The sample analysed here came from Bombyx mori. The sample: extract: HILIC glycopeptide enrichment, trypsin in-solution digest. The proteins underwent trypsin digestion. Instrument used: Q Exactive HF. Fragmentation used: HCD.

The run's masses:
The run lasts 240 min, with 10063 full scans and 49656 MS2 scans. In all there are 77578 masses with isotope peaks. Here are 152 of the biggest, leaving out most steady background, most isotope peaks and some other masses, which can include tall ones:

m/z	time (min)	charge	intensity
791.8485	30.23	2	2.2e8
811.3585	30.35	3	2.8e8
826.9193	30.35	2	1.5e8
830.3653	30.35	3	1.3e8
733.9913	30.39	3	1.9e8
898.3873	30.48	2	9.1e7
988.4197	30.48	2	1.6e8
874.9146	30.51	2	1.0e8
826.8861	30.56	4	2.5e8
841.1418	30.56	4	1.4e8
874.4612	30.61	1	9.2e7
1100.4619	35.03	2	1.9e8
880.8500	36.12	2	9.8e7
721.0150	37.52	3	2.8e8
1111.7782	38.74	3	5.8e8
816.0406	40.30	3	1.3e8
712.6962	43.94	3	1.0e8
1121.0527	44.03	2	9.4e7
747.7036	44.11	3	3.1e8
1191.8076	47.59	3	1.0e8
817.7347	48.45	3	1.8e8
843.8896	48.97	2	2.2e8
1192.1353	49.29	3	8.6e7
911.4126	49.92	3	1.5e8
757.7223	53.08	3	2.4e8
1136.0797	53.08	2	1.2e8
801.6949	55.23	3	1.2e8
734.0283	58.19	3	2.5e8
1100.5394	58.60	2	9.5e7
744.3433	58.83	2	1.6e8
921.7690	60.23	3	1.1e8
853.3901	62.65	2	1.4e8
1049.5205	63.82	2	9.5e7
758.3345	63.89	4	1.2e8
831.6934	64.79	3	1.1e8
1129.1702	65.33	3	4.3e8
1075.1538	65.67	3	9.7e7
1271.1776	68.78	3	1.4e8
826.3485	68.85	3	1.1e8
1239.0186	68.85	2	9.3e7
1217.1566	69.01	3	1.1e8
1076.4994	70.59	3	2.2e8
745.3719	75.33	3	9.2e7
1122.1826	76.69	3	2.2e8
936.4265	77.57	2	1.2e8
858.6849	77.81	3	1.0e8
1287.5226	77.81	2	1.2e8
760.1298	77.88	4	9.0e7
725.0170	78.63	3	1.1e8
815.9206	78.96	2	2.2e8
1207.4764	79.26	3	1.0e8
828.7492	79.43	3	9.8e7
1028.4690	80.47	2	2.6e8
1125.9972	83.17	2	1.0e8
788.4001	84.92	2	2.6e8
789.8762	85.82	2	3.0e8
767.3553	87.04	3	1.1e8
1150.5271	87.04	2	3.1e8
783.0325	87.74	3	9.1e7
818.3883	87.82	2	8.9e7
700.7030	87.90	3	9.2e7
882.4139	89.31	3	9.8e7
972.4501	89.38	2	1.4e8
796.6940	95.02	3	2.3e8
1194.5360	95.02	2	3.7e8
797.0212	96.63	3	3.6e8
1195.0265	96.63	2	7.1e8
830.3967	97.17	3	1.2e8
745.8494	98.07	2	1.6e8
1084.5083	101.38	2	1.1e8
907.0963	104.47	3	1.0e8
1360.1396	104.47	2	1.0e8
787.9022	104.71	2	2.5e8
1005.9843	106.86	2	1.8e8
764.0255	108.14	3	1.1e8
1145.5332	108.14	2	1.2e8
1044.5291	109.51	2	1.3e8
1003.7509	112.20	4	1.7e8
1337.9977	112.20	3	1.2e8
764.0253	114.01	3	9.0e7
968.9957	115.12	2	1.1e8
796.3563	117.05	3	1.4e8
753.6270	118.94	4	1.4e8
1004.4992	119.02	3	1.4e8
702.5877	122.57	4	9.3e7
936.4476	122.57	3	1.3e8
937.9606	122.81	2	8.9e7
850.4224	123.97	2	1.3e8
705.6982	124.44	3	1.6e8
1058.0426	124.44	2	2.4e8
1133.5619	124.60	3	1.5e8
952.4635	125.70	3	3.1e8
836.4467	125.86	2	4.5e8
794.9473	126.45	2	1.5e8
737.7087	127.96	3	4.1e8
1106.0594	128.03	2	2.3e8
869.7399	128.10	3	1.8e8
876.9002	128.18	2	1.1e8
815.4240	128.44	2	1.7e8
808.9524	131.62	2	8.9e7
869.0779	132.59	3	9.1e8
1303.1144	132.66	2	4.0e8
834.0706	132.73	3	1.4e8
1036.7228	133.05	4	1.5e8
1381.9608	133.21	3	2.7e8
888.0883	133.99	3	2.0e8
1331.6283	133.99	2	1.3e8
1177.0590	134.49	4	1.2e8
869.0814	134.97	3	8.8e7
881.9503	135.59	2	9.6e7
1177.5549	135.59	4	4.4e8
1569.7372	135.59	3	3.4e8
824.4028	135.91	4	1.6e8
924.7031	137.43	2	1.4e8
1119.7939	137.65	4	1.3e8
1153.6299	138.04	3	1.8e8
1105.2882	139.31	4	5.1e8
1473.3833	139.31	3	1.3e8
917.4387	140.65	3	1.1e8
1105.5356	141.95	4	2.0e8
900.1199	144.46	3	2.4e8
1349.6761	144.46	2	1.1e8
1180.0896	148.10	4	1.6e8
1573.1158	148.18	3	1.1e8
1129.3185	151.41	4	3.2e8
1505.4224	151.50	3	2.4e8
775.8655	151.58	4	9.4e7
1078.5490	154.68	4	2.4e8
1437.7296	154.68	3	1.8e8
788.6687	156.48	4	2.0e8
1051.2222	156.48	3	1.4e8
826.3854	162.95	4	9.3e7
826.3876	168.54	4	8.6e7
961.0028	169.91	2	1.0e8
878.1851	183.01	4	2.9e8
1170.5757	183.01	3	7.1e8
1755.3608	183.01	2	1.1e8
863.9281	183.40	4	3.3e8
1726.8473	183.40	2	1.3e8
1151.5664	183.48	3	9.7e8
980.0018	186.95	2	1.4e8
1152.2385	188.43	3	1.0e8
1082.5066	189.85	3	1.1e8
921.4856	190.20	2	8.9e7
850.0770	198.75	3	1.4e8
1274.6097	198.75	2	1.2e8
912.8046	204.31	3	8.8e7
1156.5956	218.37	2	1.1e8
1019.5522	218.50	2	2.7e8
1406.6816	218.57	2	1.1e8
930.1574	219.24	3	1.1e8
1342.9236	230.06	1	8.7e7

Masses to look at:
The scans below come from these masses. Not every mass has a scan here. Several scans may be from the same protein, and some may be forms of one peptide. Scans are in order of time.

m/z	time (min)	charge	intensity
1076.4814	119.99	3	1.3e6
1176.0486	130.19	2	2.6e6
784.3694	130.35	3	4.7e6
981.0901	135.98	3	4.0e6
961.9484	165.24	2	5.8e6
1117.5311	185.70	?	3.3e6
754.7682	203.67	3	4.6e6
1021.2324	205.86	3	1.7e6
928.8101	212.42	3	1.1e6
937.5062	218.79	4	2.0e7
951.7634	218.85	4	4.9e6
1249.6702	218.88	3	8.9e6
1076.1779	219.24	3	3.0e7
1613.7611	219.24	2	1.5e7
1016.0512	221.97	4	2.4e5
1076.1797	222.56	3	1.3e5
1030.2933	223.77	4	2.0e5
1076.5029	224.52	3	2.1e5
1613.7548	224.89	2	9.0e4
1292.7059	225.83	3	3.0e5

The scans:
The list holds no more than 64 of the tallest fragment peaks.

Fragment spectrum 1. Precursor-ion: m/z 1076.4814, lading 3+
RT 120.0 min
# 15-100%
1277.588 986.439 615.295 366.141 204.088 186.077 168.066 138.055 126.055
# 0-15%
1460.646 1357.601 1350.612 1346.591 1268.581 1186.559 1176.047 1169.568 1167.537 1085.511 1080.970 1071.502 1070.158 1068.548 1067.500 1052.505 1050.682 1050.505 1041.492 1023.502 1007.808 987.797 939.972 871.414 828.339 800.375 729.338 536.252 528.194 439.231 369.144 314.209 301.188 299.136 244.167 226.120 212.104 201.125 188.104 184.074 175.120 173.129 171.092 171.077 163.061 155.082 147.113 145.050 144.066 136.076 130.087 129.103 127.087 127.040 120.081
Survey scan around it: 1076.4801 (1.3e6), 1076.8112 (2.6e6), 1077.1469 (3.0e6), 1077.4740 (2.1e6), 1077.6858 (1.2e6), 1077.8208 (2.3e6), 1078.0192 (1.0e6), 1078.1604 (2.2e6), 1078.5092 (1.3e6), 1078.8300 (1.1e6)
Top hit: SILSTFAGNNC[Carbamidomethyl]TVDAANPGC[Carbamidomethyl]GPK with an N-glycan of about 876 Da, composition not settled (highly likely, 90%)
From: Tetraspanin (Q2F647)
Peak annotations:
120.081: immonium F
127.087: internal PG-CO
129.103: y1-H2O
130.087: y1-NH3
138.055: HexNAc fragment oxonium
144.066: HexNAc fragment oxonium
147.113: y1
155.082: internal PG
168.066: HexNAc-2H2O oxonium
173.129: a2
186.077: HexNAc-H2O oxonium
201.125: b2
204.088: HexNAc oxonium
212.104: internal NP
244.167: y2
301.188: y3
314.209: b3
366.141: HexHexNAc oxonium
528.194: Hex2HexNAc oxonium
615.295: y6
729.338: y7
800.375: y8
871.414: y9
986.439: y10
1067.500: y11-H2O
1085.511: y11
1176.047: Y0++
1186.559: y12
1277.588: Y1++
1346.591: y13
1350.612: Y1+Fuc++
1460.646: y14

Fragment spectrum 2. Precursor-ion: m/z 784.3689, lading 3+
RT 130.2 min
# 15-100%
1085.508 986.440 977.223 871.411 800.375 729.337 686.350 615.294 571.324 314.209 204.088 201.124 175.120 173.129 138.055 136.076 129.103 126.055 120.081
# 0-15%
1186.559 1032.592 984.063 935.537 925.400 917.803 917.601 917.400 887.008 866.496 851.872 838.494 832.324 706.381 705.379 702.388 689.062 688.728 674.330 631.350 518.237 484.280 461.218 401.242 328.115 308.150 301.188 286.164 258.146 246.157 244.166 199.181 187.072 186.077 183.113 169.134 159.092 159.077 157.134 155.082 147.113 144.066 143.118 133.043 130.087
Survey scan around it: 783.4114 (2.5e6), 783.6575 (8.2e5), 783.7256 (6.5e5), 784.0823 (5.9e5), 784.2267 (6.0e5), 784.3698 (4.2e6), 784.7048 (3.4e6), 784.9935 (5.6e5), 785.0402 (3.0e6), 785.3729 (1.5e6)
Top hit: SILSTFAGNNC[Carbamidomethyl]TVDAANPGC[Carbamidomethyl]GPK (almost certain, 99%)
From: Tetraspanin (Q2F647)
Peak annotations:
120.081: immonium F
129.103: y1-H2O
130.087: y1-NH3
133.043: immonium C(cam)
147.113: y1
155.082: internal PG
159.077: internal DA-CO
173.129: a2
183.113: b2-H2O
187.072: internal DA
201.124: b2
244.166: y2
301.188: y3
308.150: y6++
314.209: b3
401.242: b4
461.218: y4
484.280: b5-H2O
518.237: y5
615.294: y6
631.350: b6-H2O
702.388: b7-H2O
729.337: y7
800.375: y8
851.872: y17++
871.411: y9
925.400: y18++
986.440: y10
1085.508: y11
1186.559: y12

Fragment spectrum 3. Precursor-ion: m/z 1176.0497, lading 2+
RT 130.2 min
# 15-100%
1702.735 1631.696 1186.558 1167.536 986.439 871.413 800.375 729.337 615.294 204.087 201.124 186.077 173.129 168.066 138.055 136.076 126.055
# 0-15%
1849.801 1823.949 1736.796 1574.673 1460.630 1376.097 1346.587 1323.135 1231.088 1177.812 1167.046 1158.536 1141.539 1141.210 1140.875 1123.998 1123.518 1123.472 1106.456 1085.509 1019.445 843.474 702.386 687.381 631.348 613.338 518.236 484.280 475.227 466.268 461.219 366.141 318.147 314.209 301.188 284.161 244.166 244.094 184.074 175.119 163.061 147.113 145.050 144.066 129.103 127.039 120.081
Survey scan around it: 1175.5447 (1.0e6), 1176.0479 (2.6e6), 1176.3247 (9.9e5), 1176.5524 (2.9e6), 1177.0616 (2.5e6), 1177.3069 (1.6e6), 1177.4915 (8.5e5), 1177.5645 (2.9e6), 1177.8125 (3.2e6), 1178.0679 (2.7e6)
Same neutral mass as scan 2, at another charge and at about the same time. Recurring here: scan 2's y5, y6, y7, y8, y9, y10, y11 and y12.
Top hit: SILSTFAGNNC[Carbamidomethyl]TVDAANPGC[Carbamidomethyl]GPK (almost certain, 99%)
From: Tetraspanin (Q2F647)
Peak annotations:
120.081: immonium F
129.103: y1-H2O
147.113: y1
173.129: a2
201.124: b2
244.166: y2
284.161: y3-NH3
301.188: y3
314.209: b3
461.219: y4
484.280: b5-H2O
518.236: y5
615.294: y6
631.348: b6-H2O
702.386: b7-H2O
729.337: y7
800.375: y8
871.413: y9
986.439: y10
1019.445: y20++
1085.509: y11
1123.518: y22-H2O++
1167.046: p-H2O++
1167.536: p-NH3++
1186.558: y12
1346.587: y13
1460.630: y14
1574.673: y15
1631.696: y16
1702.735: y17
1736.796: b17
1849.801: y18

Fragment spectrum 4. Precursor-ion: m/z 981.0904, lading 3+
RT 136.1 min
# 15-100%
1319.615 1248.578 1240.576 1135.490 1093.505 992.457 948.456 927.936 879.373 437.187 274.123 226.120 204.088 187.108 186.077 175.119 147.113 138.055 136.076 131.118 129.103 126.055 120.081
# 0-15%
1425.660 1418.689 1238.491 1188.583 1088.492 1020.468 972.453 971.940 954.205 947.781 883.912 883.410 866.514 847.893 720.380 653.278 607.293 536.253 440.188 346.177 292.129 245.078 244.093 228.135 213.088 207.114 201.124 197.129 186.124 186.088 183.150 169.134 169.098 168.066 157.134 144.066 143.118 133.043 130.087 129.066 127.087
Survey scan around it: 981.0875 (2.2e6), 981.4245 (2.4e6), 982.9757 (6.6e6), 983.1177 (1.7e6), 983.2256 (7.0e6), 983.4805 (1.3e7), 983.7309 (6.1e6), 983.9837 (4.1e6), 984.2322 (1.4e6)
Top hit: QFEC[Carbamidomethyl]C[Carbamidomethyl]GNTGAINYGQFTLPESC[Carbamidomethyl]C[Carbamidomethyl]VK isolated at M+1 (about even, 60%); alternatively QFEC[Carbamidomethyl]C[Carbamidomethyl]GNTGAIN[Deamidated]YGQFTLPESC[Carbamidomethyl]C[Carbamidomethyl]VK (less likely, 15%); alternatively QFEC[Carbamidomethyl]C[Carbamidomethyl]GN[Deamidated]TGAINYGQFTLPESC[Carbamidomethyl]C[Carbamidomethyl]VK (less likely, 10%)
Either deamidation, or the instrument picked a heavier isotope.
From: Tetraspanin (Q2F647)
Peak annotations (first sequence):
120.081: immonium F
129.103: y1-H2O
130.087: y1-NH3
133.043: immonium C(cam)
136.076: immonium Y
147.113: y1
440.188: y7++
653.278: y5
879.373: y7
972.453: y17++
992.457: y8
1093.505: y9
1238.491: b11
1240.576: y10
1425.660: y12

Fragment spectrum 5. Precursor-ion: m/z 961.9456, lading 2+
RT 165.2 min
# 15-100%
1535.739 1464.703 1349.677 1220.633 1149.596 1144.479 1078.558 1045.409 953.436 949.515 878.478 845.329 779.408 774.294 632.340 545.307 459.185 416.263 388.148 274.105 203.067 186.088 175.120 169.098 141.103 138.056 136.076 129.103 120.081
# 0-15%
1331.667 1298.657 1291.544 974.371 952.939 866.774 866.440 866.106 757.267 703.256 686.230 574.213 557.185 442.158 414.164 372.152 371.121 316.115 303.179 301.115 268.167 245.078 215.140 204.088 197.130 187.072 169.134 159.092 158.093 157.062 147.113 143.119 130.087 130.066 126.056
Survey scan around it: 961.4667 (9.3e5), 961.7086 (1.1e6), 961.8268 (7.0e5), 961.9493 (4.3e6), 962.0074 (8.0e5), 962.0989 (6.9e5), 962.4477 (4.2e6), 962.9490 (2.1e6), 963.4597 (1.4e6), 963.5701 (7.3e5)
Top hit: SDANADEAAEAVFSELQR (almost certain, 99%)
From: Tetraspanin (Q2F647)
Peak annotations:
120.081: immonium F
158.093: y1-NH3
175.120: y1
186.088: internal AN
187.072: internal DA
203.067: b2
245.078: internal DE
274.105: b3
301.115: internal DAN
303.179: y2
316.115: internal ADE
371.121: b4-NH3
372.152: internal DANA
388.148: b4
416.263: y3
442.158: b5-NH3
459.185: b5
545.307: y4
557.185: b6-NH3
574.213: b6
632.340: y5
686.230: b7-NH3
703.256: b7
757.267: b8-NH3
774.294: b8
779.408: y6
845.329: b9
878.478: y7
949.515: y8
952.939: p-H2O++
953.436: p-NH3++
974.371: b10
1045.409: b11
1078.558: y9
1144.479: b12
1149.596: y10
1220.633: y11
1291.544: b13
1331.667: y12-H2O
1349.677: y12
1464.703: y13
1535.739: y14

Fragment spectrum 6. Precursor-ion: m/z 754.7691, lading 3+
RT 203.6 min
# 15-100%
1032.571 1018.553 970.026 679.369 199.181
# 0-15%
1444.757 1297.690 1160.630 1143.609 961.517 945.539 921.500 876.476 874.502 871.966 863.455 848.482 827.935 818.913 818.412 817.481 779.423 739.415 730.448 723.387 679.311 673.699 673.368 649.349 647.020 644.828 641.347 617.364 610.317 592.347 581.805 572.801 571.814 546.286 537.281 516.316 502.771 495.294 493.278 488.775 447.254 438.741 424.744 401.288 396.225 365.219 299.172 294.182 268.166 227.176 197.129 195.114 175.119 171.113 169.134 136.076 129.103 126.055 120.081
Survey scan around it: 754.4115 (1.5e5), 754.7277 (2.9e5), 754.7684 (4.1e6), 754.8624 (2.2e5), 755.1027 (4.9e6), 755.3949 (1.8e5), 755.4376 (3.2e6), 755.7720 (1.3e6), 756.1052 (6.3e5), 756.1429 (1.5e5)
Top hit: LLPPVAQVFHQSAGSITDLLR (almost certain, 99%)
From: Fibroin light chain (FIBL, P21828)
Peak annotations:
120.081: immonium F
169.134: internal PV-CO
171.113: internal VA
175.119: y1
195.114: internal PP
197.129: internal PV
199.181: a2
227.176: b2
268.166: internal PVA
294.182: internal PPV
299.172: internal VAQ
365.219: internal PPVA
396.225: internal PVAQ
401.288: y3
493.278: internal PPVAQ
495.294: internal PVAQV
516.316: y4
571.814: y11-H2O++
592.347: internal PPVAQV
617.364: y5
647.020: y18+++
649.349: y12++
679.369: y19+++
730.448: y6
817.481: y7
827.935: y15-NH3++
863.455: y16-NH3++
871.966: y16++
874.502: y8
921.500: y17++
945.539: y9
961.517: y18-NH3++
970.026: y18++
1018.553: y19++
1032.571: y10
1143.609: y11-NH3
1160.630: y11
1297.690: y12
1444.757: y13

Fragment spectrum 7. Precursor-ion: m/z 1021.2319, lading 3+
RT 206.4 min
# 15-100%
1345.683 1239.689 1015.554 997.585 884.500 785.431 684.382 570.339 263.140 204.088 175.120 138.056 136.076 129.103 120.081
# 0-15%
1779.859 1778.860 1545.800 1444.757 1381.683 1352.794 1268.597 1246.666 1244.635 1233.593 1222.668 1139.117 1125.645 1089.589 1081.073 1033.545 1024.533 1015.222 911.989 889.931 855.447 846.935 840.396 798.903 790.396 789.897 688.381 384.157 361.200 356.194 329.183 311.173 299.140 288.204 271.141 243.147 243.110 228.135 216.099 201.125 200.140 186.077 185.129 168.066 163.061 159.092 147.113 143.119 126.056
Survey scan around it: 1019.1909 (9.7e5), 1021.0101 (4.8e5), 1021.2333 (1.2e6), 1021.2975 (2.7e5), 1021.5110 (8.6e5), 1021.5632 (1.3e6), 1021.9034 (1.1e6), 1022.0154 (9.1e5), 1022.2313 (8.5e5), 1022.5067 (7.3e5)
Top hit: QSLGPFFGHVGQNLNLINQLVTNPGQLR (highly likely, 90%)
From: a variant or close relative of Fibroin light chain (FIBL, P21828)
Peak annotations:
120.081: immonium F
175.120: y1
200.140: internal NL-CO
201.125: internal SL
216.099: b2
228.135: internal NL
243.110: internal QN
288.204: y2
311.173: b3-H2O
329.183: b3
356.194: internal QNL
570.339: y5
684.382: y6
785.431: y7
789.897: b15-H2O++
790.396: b15-NH3++
798.903: b15++
846.935: b16-NH3++
855.447: b16++
884.500: y8
911.989: b17++
997.585: y9
1015.222: p-H2O+++
1015.554: p-NH3+++
1024.533: b19-NH3++
1081.073: b20-NH3++
1089.589: b20++
1125.645: y10
1139.117: b21++
1222.668: y11-NH3
1239.689: y11
1246.666: b23++
Likely interfering peptide: YYGITVTDDNLVVIDWR, charge 2, m/z 1021.51; its peaks: y2 361.200, b3 384.157, y5 688.381, y10 1244.635, y11 1345.683, y12 1444.757, y13 1545.800

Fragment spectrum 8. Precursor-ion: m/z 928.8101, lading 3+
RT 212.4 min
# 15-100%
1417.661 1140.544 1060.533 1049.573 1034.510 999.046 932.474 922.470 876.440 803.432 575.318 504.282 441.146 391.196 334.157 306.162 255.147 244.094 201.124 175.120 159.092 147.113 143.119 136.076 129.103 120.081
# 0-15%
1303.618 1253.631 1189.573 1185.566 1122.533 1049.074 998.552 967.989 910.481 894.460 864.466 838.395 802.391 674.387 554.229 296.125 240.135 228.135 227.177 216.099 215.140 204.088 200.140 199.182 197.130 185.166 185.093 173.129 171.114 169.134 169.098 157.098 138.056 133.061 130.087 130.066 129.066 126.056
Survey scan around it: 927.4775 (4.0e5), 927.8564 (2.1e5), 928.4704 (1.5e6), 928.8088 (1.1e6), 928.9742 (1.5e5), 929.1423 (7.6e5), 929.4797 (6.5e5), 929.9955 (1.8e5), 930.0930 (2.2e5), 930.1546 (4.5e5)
Top hit: GVGN[Deamidated]GNDATGLVANAQRYIAQAASQVHV isolated at M+2 (less likely, 35%); alternatively GVGNGNDATGLVAN[Deamidated]AQRYIAQAASQVHV isolated at M+2 (less likely, 10%); alternatively GVGNGN[Deamidated]DATGLVANAQRYIAQAASQVHV isolated at M+2 (less likely, 5%); alternatively GVGNGNDATGLVANAQRYIAQAASQVHV isolated at M+3 (less likely, 5%)
Either deamidation, or the instrument picked a heavier isotope.
From: Fibroin light chain (FIBL, P21828), if the peptide is right
Peak annotations (first sequence):
129.103: a2
136.076: immonium Y
157.098: b2
255.147: y2
910.481: y9
922.470: p-NH3+++
998.552: y19++
999.046: y19++ M+1
1049.074: y20++
1049.573: y20++ M+1

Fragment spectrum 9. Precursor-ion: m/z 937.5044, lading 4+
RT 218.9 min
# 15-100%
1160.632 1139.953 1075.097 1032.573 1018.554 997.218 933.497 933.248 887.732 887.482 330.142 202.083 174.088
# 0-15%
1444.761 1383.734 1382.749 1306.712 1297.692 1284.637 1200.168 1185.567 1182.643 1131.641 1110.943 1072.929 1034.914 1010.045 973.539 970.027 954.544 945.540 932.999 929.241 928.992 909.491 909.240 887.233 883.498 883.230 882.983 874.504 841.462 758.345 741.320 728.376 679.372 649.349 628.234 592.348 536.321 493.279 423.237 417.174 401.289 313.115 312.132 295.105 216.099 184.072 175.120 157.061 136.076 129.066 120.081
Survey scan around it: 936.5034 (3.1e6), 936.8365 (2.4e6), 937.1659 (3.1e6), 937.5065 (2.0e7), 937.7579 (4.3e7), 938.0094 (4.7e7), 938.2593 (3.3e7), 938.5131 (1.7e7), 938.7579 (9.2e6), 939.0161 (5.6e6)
Compared with scan 6, this peptide measures about 1484.70 Da heavier. The peaks in common include scan 6's y10, y11, y12, y12++, y13, y18++, y19++ and y19+++.
Top hit: NSQSNNIAAYITAHLLPPVAQVFHQSAGSITDLLR (almost certain, 99%)
From: Fibroin light chain (FIBL, P21828)
Peak annotations:
120.081: immonium F
129.066: internal AG
136.076: immonium Y
174.088: a2
175.120: y1
184.072: b2-H2O
202.083: b2
216.099: internal SQ
312.132: b3-H2O
313.115: b3-NH3
330.142: b3
401.289: y3
417.174: b4
423.237: internal ITAH
493.279: internal PPVAQ
592.348: internal PPVAQV
628.234: b6-NH3
649.349: y12++
679.372: y19+++
741.320: b7-NH3
758.345: b7
874.504: y8
887.233: y33++++
887.482: y33++++ M+1
887.732: y33++++ M+2
932.999: p-H2O++++
933.248: p-NH3++++
933.497: p-NH3++++ M+1
945.540: y9
970.027: y18++
973.539: y27+++
997.218: y28+++
1010.045: y19-NH3++
1018.554: y19++
1032.573: y10
1034.914: y29+++
1072.929: y30+++
1075.097: y20++
1110.943: y31+++
1131.641: y21++
1139.953: y32+++
1160.632: y11
1182.643: y33+++
1200.168: y22++
1297.692: y12
1444.761: y13

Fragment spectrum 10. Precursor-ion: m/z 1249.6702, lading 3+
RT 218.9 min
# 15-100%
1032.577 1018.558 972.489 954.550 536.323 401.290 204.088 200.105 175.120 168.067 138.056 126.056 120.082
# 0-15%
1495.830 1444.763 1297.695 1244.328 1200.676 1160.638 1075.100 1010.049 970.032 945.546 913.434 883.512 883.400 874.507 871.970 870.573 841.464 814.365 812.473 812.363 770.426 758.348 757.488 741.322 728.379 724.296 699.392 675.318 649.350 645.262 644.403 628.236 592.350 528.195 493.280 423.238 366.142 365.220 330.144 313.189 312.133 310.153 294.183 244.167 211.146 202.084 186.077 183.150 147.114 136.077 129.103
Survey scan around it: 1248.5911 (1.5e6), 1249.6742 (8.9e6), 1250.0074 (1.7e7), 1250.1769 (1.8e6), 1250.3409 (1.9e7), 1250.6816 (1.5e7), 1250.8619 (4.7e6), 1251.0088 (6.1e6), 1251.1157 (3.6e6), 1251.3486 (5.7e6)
The same neutral mass as scan 9, in a different charge state and at about the same time. Shared peaks include scan 9's y10, y11, y12, y12++, y13, y18++, y19++ and y20++.
Top hit: NSQSNNIAAYITAHLLPPVAQVFHQSAGSITDLLR (highly likely, 90%)
From: Fibroin light chain (FIBL, P21828)
Peak annotations:
120.082: immonium F
136.077: immonium Y
175.120: y1
183.150: internal LP-CO
200.105: internal AQ
202.084: b2
211.146: internal LP
294.183: internal PPV
310.153: internal TAH
312.133: b3-H2O
330.144: b3
365.220: internal PPVA
401.290: y3
423.238: internal ITAH
493.280: internal PPVAQ
592.350: internal PPVAQV
628.236: b6-NH3
645.262: b6
649.350: y12++
741.322: b7-NH3
758.348: b7
812.363: b8-NH3
871.970: y16++
874.507: y8
883.400: b9-NH3
945.546: y9
970.032: y18++
1010.049: y19-NH3++
1018.558: y19++
1032.577: y10
1075.100: y20++
1160.638: y11
1297.695: y12
1444.763: y13

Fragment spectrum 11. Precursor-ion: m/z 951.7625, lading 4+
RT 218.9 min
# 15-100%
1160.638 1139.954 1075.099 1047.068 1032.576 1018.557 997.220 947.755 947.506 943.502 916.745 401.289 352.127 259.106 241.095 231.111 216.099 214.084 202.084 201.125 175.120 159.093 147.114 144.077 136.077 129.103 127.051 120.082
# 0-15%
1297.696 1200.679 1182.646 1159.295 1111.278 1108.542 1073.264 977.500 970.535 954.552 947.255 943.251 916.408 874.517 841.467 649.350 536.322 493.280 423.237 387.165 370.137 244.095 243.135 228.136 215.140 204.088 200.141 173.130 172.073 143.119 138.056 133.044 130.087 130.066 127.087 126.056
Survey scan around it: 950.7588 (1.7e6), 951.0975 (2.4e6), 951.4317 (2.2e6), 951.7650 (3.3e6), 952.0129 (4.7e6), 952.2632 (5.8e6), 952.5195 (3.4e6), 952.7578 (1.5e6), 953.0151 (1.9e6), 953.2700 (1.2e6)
Top hit: [Carbamidomethyl]-NSQSNNIAAYITAHLLPPVAQVFHQSAGSITDLLR (about even, 40%)
From: Fibroin light chain (FIBL, P21828), if the peptide is right
Peak annotations:
120.082: immonium F
136.077: immonium Y
144.077: a1
172.073: b1
173.130: internal SI-CO
175.120: y1
200.141: internal NI-CO
201.125: internal SI
202.084: internal SN
215.140: internal IT
216.099: internal SQ
228.136: internal NI
231.111: a2
241.095: b2-H2O
259.106: b2
370.137: b3-NH3
387.165: b3
401.289: y3
423.237: internal ITAH
493.280: internal PPVAQ
649.350: y12++
947.255: p-H2O++++
947.506: p-NH3++++
947.755: p-NH3++++ M+1
977.500: b27+++
997.220: y28+++
1018.557: y19++
1032.576: y10
1075.099: y20++
1139.954: y32+++
1160.638: y11
1182.646: y33+++
1297.696: y12

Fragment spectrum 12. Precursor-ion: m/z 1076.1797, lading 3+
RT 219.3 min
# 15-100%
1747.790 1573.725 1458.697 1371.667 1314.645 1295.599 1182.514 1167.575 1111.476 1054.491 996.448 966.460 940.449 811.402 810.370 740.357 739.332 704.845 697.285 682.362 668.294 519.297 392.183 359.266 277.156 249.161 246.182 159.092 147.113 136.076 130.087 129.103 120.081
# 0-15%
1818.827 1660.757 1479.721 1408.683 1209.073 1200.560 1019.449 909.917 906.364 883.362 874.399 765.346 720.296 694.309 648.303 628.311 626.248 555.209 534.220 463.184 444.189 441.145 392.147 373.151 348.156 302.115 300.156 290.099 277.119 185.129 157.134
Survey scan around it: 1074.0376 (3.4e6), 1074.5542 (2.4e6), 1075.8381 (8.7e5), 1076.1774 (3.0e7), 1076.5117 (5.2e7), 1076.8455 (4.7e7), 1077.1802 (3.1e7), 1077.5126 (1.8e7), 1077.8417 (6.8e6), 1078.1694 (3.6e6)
Top hit: IYDFEAAWDAILASSDSGFLNEEYC[Carbamidomethyl]IVK (almost certain, 99%)
From: a variant or close relative of Fibroin light chain (FIBL, P21828)
Peak annotations:
120.081: immonium F
129.103: y1-H2O
130.087: y1-NH3
136.076: immonium Y
147.113: y1
157.134: internal AI-CO
159.092: immonium W
185.129: internal AI
246.182: y2
249.161: a2
277.119: internal FE
277.156: b2
290.099: internal SSD
300.156: internal DAI
302.115: internal WD
348.156: internal FEA
359.266: y3
373.151: internal AWD
392.147: internal DFE
392.183: b3
444.189: internal AAWD
463.184: internal DFEA
519.297: y4
555.209: internal YDFE
668.294: b5
682.362: y5
739.332: b6
810.370: b7
811.402: y6
874.399: y15++
909.917: y16++
940.449: y7
966.460: y17++
996.448: b8
1054.491: y8
1111.476: b9
1167.575: y9
1182.514: b10
1200.560: y21-NH3++
1209.073: y21++
1295.599: b11
1314.645: y10
1371.667: y11
1408.683: b12
1458.697: y12
1479.721: b13
1573.725: y13
1660.757: y14
1747.790: y15
1818.827: y16

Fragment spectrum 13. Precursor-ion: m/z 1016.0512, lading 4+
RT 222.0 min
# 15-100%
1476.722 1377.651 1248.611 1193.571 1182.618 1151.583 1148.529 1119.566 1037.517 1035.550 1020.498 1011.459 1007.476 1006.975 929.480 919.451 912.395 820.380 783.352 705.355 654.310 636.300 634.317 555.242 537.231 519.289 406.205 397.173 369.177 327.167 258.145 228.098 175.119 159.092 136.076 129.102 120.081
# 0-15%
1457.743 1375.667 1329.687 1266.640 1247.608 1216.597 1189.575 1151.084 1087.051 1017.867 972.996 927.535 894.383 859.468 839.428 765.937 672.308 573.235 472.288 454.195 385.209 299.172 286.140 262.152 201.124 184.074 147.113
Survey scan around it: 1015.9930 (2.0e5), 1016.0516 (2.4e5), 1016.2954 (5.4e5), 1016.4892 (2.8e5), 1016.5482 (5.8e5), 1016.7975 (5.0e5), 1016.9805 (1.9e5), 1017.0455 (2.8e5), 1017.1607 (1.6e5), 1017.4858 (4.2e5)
Top hit: LLC[Carbamidomethyl]LLTNVIIDYVVMQVESGAQLLQVFESSADHLSR (highly likely, 90%)
From: Uroporphyrinogen decarboxylase (A0A8R2ALX9)
Peak annotations:
120.081: immonium F
136.076: immonium Y
175.119: y1
262.152: y2
927.535: b8
929.480: y17++
972.996: y18++
1037.517: y19++
1087.051: y20++
1148.529: y10
1151.084: y21++
1151.583: y21++ M+1
1216.597: y22++
1247.608: y11
1375.667: y12

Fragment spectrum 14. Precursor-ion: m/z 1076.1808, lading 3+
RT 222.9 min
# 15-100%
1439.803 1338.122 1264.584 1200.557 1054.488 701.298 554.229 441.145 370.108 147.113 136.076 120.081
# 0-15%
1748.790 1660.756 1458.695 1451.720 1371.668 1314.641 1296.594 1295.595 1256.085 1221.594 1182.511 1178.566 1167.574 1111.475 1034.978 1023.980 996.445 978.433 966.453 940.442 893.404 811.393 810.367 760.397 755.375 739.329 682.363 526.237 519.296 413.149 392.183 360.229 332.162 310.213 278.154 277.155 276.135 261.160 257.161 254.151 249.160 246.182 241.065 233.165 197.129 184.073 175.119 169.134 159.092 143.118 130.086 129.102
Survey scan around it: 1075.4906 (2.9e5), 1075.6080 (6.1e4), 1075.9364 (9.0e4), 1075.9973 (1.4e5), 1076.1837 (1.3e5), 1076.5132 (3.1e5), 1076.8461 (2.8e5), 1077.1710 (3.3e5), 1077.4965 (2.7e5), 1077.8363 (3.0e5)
Same precursor as scan 12, but 4 min later. Shared peaks include that scan's y7, y8, y9, y10, y11, y12, y14 and y17++.
Top hit: IYDFEAAWDAILASSDSGFLNEEYC[Carbamidomethyl]IVK (almost certain, 99%)
From: a variant or close relative of Fibroin light chain (FIBL, P21828)
Peak annotations:
120.081: immonium F
129.102: y1-H2O
130.086: y1-NH3
136.076: immonium Y
147.113: y1
159.092: immonium W
233.165: internal FL-CO
246.182: y2
249.160: a2
261.160: internal FL
277.155: b2
392.183: b3
519.296: y4
682.363: y5
739.329: b6
810.367: b7
940.442: y7
966.453: y17++
978.433: b8-H2O
996.445: b8
1054.488: y8
1111.475: b9
1167.574: y9
1182.511: b10
1200.557: y21-NH3++
1295.595: b11
1296.594: b11 M+1
1314.641: y10
1371.668: y11
1458.695: y12
1660.756: y14

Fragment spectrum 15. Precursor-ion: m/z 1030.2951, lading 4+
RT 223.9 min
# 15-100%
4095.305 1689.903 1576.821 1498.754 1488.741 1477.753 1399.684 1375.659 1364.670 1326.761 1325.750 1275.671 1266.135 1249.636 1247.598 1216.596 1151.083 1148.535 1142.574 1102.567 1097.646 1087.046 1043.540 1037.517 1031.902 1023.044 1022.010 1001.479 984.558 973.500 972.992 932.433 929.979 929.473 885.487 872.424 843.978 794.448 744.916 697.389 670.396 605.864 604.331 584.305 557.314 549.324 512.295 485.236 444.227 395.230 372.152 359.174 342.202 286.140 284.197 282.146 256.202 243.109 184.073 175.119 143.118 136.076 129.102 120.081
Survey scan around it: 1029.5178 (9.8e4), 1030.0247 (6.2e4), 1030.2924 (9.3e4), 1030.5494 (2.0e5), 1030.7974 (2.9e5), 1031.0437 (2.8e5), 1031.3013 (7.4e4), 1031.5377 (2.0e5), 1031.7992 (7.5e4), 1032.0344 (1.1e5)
Top hit: none found

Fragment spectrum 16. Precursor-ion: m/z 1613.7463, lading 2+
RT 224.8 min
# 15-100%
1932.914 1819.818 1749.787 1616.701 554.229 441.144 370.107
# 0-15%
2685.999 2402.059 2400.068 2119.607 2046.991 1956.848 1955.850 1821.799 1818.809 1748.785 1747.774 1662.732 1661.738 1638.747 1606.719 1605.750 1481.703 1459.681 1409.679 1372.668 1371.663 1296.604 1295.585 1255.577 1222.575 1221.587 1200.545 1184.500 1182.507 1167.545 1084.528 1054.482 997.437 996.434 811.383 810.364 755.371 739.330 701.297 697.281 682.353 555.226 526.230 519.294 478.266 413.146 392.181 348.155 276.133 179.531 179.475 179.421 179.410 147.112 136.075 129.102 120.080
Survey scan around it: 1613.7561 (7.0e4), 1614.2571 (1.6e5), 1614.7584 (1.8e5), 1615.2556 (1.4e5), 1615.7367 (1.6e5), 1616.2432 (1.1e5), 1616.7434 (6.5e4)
Same neutral mass as scan 12, at another charge, but 6 min later. Recurring here: that scan's b11, y1, y4, y5, y8, y11, y15 and y16.
Top hit: IYDFEAAWDAILASSDSGFLNEEYC[Carbamidomethyl]IVK (highly likely, 90%)
From: a variant or close relative of Fibroin light chain (FIBL, P21828)
Peak annotations:
120.080: immonium F
129.102: y1-H2O
136.075: immonium Y
147.112: y1
348.155: internal FEA
392.181: b3
519.294: y4
682.353: y5
739.330: b6
810.364: b7
996.434: b8
997.437: b8 M+1
1054.482: y8
1182.507: b10
1200.545: y21-NH3++
1295.585: b11
1371.663: y11
1372.668: y11 M+1
1747.774: y15
1748.785: y15 M+1
1749.787: y15 M+2
1818.809: y16
1819.818: y16 M+1
2400.068: y21-NH3

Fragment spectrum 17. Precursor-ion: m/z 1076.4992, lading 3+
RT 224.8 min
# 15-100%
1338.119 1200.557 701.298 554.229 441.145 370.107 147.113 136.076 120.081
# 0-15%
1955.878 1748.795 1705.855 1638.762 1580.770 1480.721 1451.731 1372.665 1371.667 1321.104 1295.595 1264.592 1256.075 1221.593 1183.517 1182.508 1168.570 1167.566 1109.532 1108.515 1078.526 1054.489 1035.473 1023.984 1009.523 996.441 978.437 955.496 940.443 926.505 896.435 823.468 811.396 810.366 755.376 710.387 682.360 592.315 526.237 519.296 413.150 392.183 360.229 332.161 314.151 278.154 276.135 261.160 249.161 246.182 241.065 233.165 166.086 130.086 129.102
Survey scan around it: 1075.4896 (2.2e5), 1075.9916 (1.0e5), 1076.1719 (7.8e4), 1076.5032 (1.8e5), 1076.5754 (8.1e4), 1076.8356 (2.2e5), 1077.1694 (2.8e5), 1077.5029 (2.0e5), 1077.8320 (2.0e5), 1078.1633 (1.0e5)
Top hit: IYDFEAAWDAILASSDSGFLNEEYC[Carbamidomethyl]IVK isolated at M+1 (about even, 60%)
From: a variant or close relative of Fibroin light chain (FIBL, P21828), if the peptide is right
Peak annotations:
120.081: immonium F
129.102: y1-H2O
130.086: y1-NH3
136.076: immonium Y
147.113: y1
246.182: y2
249.161: a2
392.183: b3
519.296: y4
682.360: y5
810.366: b7
811.396: y6
940.443: y7
978.437: b8-H2O
996.441: b8
1054.489: y8
1167.566: y9
1168.570: y9 M+1
1182.508: b10
1183.517: b10 M+1
1200.557: y21-NH3++
1295.595: b11
1371.667: y11
1372.665: y11 M+1

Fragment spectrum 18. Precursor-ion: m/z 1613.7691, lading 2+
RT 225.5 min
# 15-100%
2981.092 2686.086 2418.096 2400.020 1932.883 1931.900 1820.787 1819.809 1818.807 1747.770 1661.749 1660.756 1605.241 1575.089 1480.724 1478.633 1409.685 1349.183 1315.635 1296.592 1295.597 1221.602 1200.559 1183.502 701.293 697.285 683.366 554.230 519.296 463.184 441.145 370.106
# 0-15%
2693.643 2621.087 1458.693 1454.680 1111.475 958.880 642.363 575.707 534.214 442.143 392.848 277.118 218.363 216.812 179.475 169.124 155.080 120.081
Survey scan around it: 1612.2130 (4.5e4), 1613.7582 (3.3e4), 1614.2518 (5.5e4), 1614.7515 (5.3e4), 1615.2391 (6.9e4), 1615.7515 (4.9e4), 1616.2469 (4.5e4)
Same neutral mass as scan 14, in a different charge state, but 3 min later. Recurring here: that scan's b9, b11, y4, y12 and y14.
Top hit: IYDFEAAWDAILASSDSGFLNEEYC[Carbamidomethyl]IVK (highly likely, 90%)
From: a variant or close relative of Fibroin light chain (FIBL, P21828)
Peak annotations:
120.081: immonium F
463.184: internal DFEA
519.296: y4
1111.475: b9
1200.559: y21-NH3++
1295.597: b11
1296.592: b11 M+1
1458.693: y12
1605.241: p-NH3++
1660.756: y14
1661.749: y14 M+1
1747.770: y15
1818.807: y16
1819.809: y16 M+1
1931.900: y17

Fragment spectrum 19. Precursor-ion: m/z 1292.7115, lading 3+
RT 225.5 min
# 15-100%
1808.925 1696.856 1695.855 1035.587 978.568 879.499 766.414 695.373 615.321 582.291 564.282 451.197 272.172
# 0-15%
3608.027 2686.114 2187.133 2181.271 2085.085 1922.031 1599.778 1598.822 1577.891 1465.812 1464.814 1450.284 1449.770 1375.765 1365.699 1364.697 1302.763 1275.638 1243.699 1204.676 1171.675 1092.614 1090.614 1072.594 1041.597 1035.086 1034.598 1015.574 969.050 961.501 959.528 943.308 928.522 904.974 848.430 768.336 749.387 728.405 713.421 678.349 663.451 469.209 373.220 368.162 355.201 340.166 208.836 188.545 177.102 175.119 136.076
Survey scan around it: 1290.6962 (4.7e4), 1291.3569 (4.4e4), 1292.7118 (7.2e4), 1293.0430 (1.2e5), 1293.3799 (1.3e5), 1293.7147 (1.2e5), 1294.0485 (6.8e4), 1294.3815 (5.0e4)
Top hit: unidentified

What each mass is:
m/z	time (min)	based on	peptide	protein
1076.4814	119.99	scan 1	SILSTFAGNNC[Carbamidomethyl]TVDAANPGC[Carbamidomethyl]GPK, glycosylated (about 876 Da of glycan, composition uncertain)	Tetraspanin (Q2F647)
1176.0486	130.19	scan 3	SILSTFAGNNC[Carbamidomethyl]TVDAANPGC[Carbamidomethyl]GPK	Tetraspanin (Q2F647)
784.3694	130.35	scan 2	SILSTFAGNNC[Carbamidomethyl]TVDAANPGC[Carbamidomethyl]GPK	Tetraspanin (Q2F647)
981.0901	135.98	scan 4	QFEC[Carbamidomethyl]C[Carbamidomethyl]GNTGAINYGQFTLPESC[Carbamidomethyl]C[Carbamidomethyl]VK isolated at M+1 (uncertain)	Tetraspanin (Q2F647)
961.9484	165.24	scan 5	SDANADEAAEAVFSELQR	Tetraspanin (Q2F647)
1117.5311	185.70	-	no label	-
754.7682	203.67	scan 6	LLPPVAQVFHQSAGSITDLLR	FIBL
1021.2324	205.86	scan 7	QSLGPFFGHVGQNLNLINQLVTNPGQLR	a variant or close relative of FIBL
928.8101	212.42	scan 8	GVGN[Deamidated]GNDATGLVANAQRYIAQAASQVHV isolated at M+2 (only a guess)	FIBL, if the peptide is right
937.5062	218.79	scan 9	NSQSNNIAAYITAHLLPPVAQVFHQSAGSITDLLR	FIBL
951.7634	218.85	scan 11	[Carbamidomethyl]-NSQSNNIAAYITAHLLPPVAQVFHQSAGSITDLLR (only a guess)	FIBL, if the peptide is right
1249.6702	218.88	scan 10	NSQSNNIAAYITAHLLPPVAQVFHQSAGSITDLLR	FIBL
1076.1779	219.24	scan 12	IYDFEAAWDAILASSDSGFLNEEYC[Carbamidomethyl]IVK	a variant or close relative of FIBL
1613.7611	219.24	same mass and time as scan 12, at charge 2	IYDFEAAWDAILASSDSGFLNEEYC[Carbamidomethyl]IVK	a variant or close relative of FIBL
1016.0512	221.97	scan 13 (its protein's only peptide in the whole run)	LLC[Carbamidomethyl]LLTNVIIDYVVMQVESGAQLLQVFESSADHLSR	Uroporphyrinogen decarboxylase (A0A8R2ALX9) (rests on one peptide)
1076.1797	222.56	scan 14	IYDFEAAWDAILASSDSGFLNEEYC[Carbamidomethyl]IVK	a variant or close relative of FIBL
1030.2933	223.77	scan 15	no label	-
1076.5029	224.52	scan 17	IYDFEAAWDAILASSDSGFLNEEYC[Carbamidomethyl]IVK isolated at M+1 (uncertain)	a variant or close relative of FIBL, if the peptide is right
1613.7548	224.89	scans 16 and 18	IYDFEAAWDAILASSDSGFLNEEYC[Carbamidomethyl]IVK	a variant or close relative of FIBL
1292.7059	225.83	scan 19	no label	-

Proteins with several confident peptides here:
- Scans 1, 2, 3, 4 and 5: 3 peptides of Tetraspanin (Q2F647). These scans cover residues 125-167 and 169-191 of its 237 residues.
- Scans 6, 7, 9, 10, 12, 14, 16 and 18: 4 peptides of Fibroin light chain (FIBL, P21828) or of its close relatives. Scans 8, 11 and 17 may belong here too.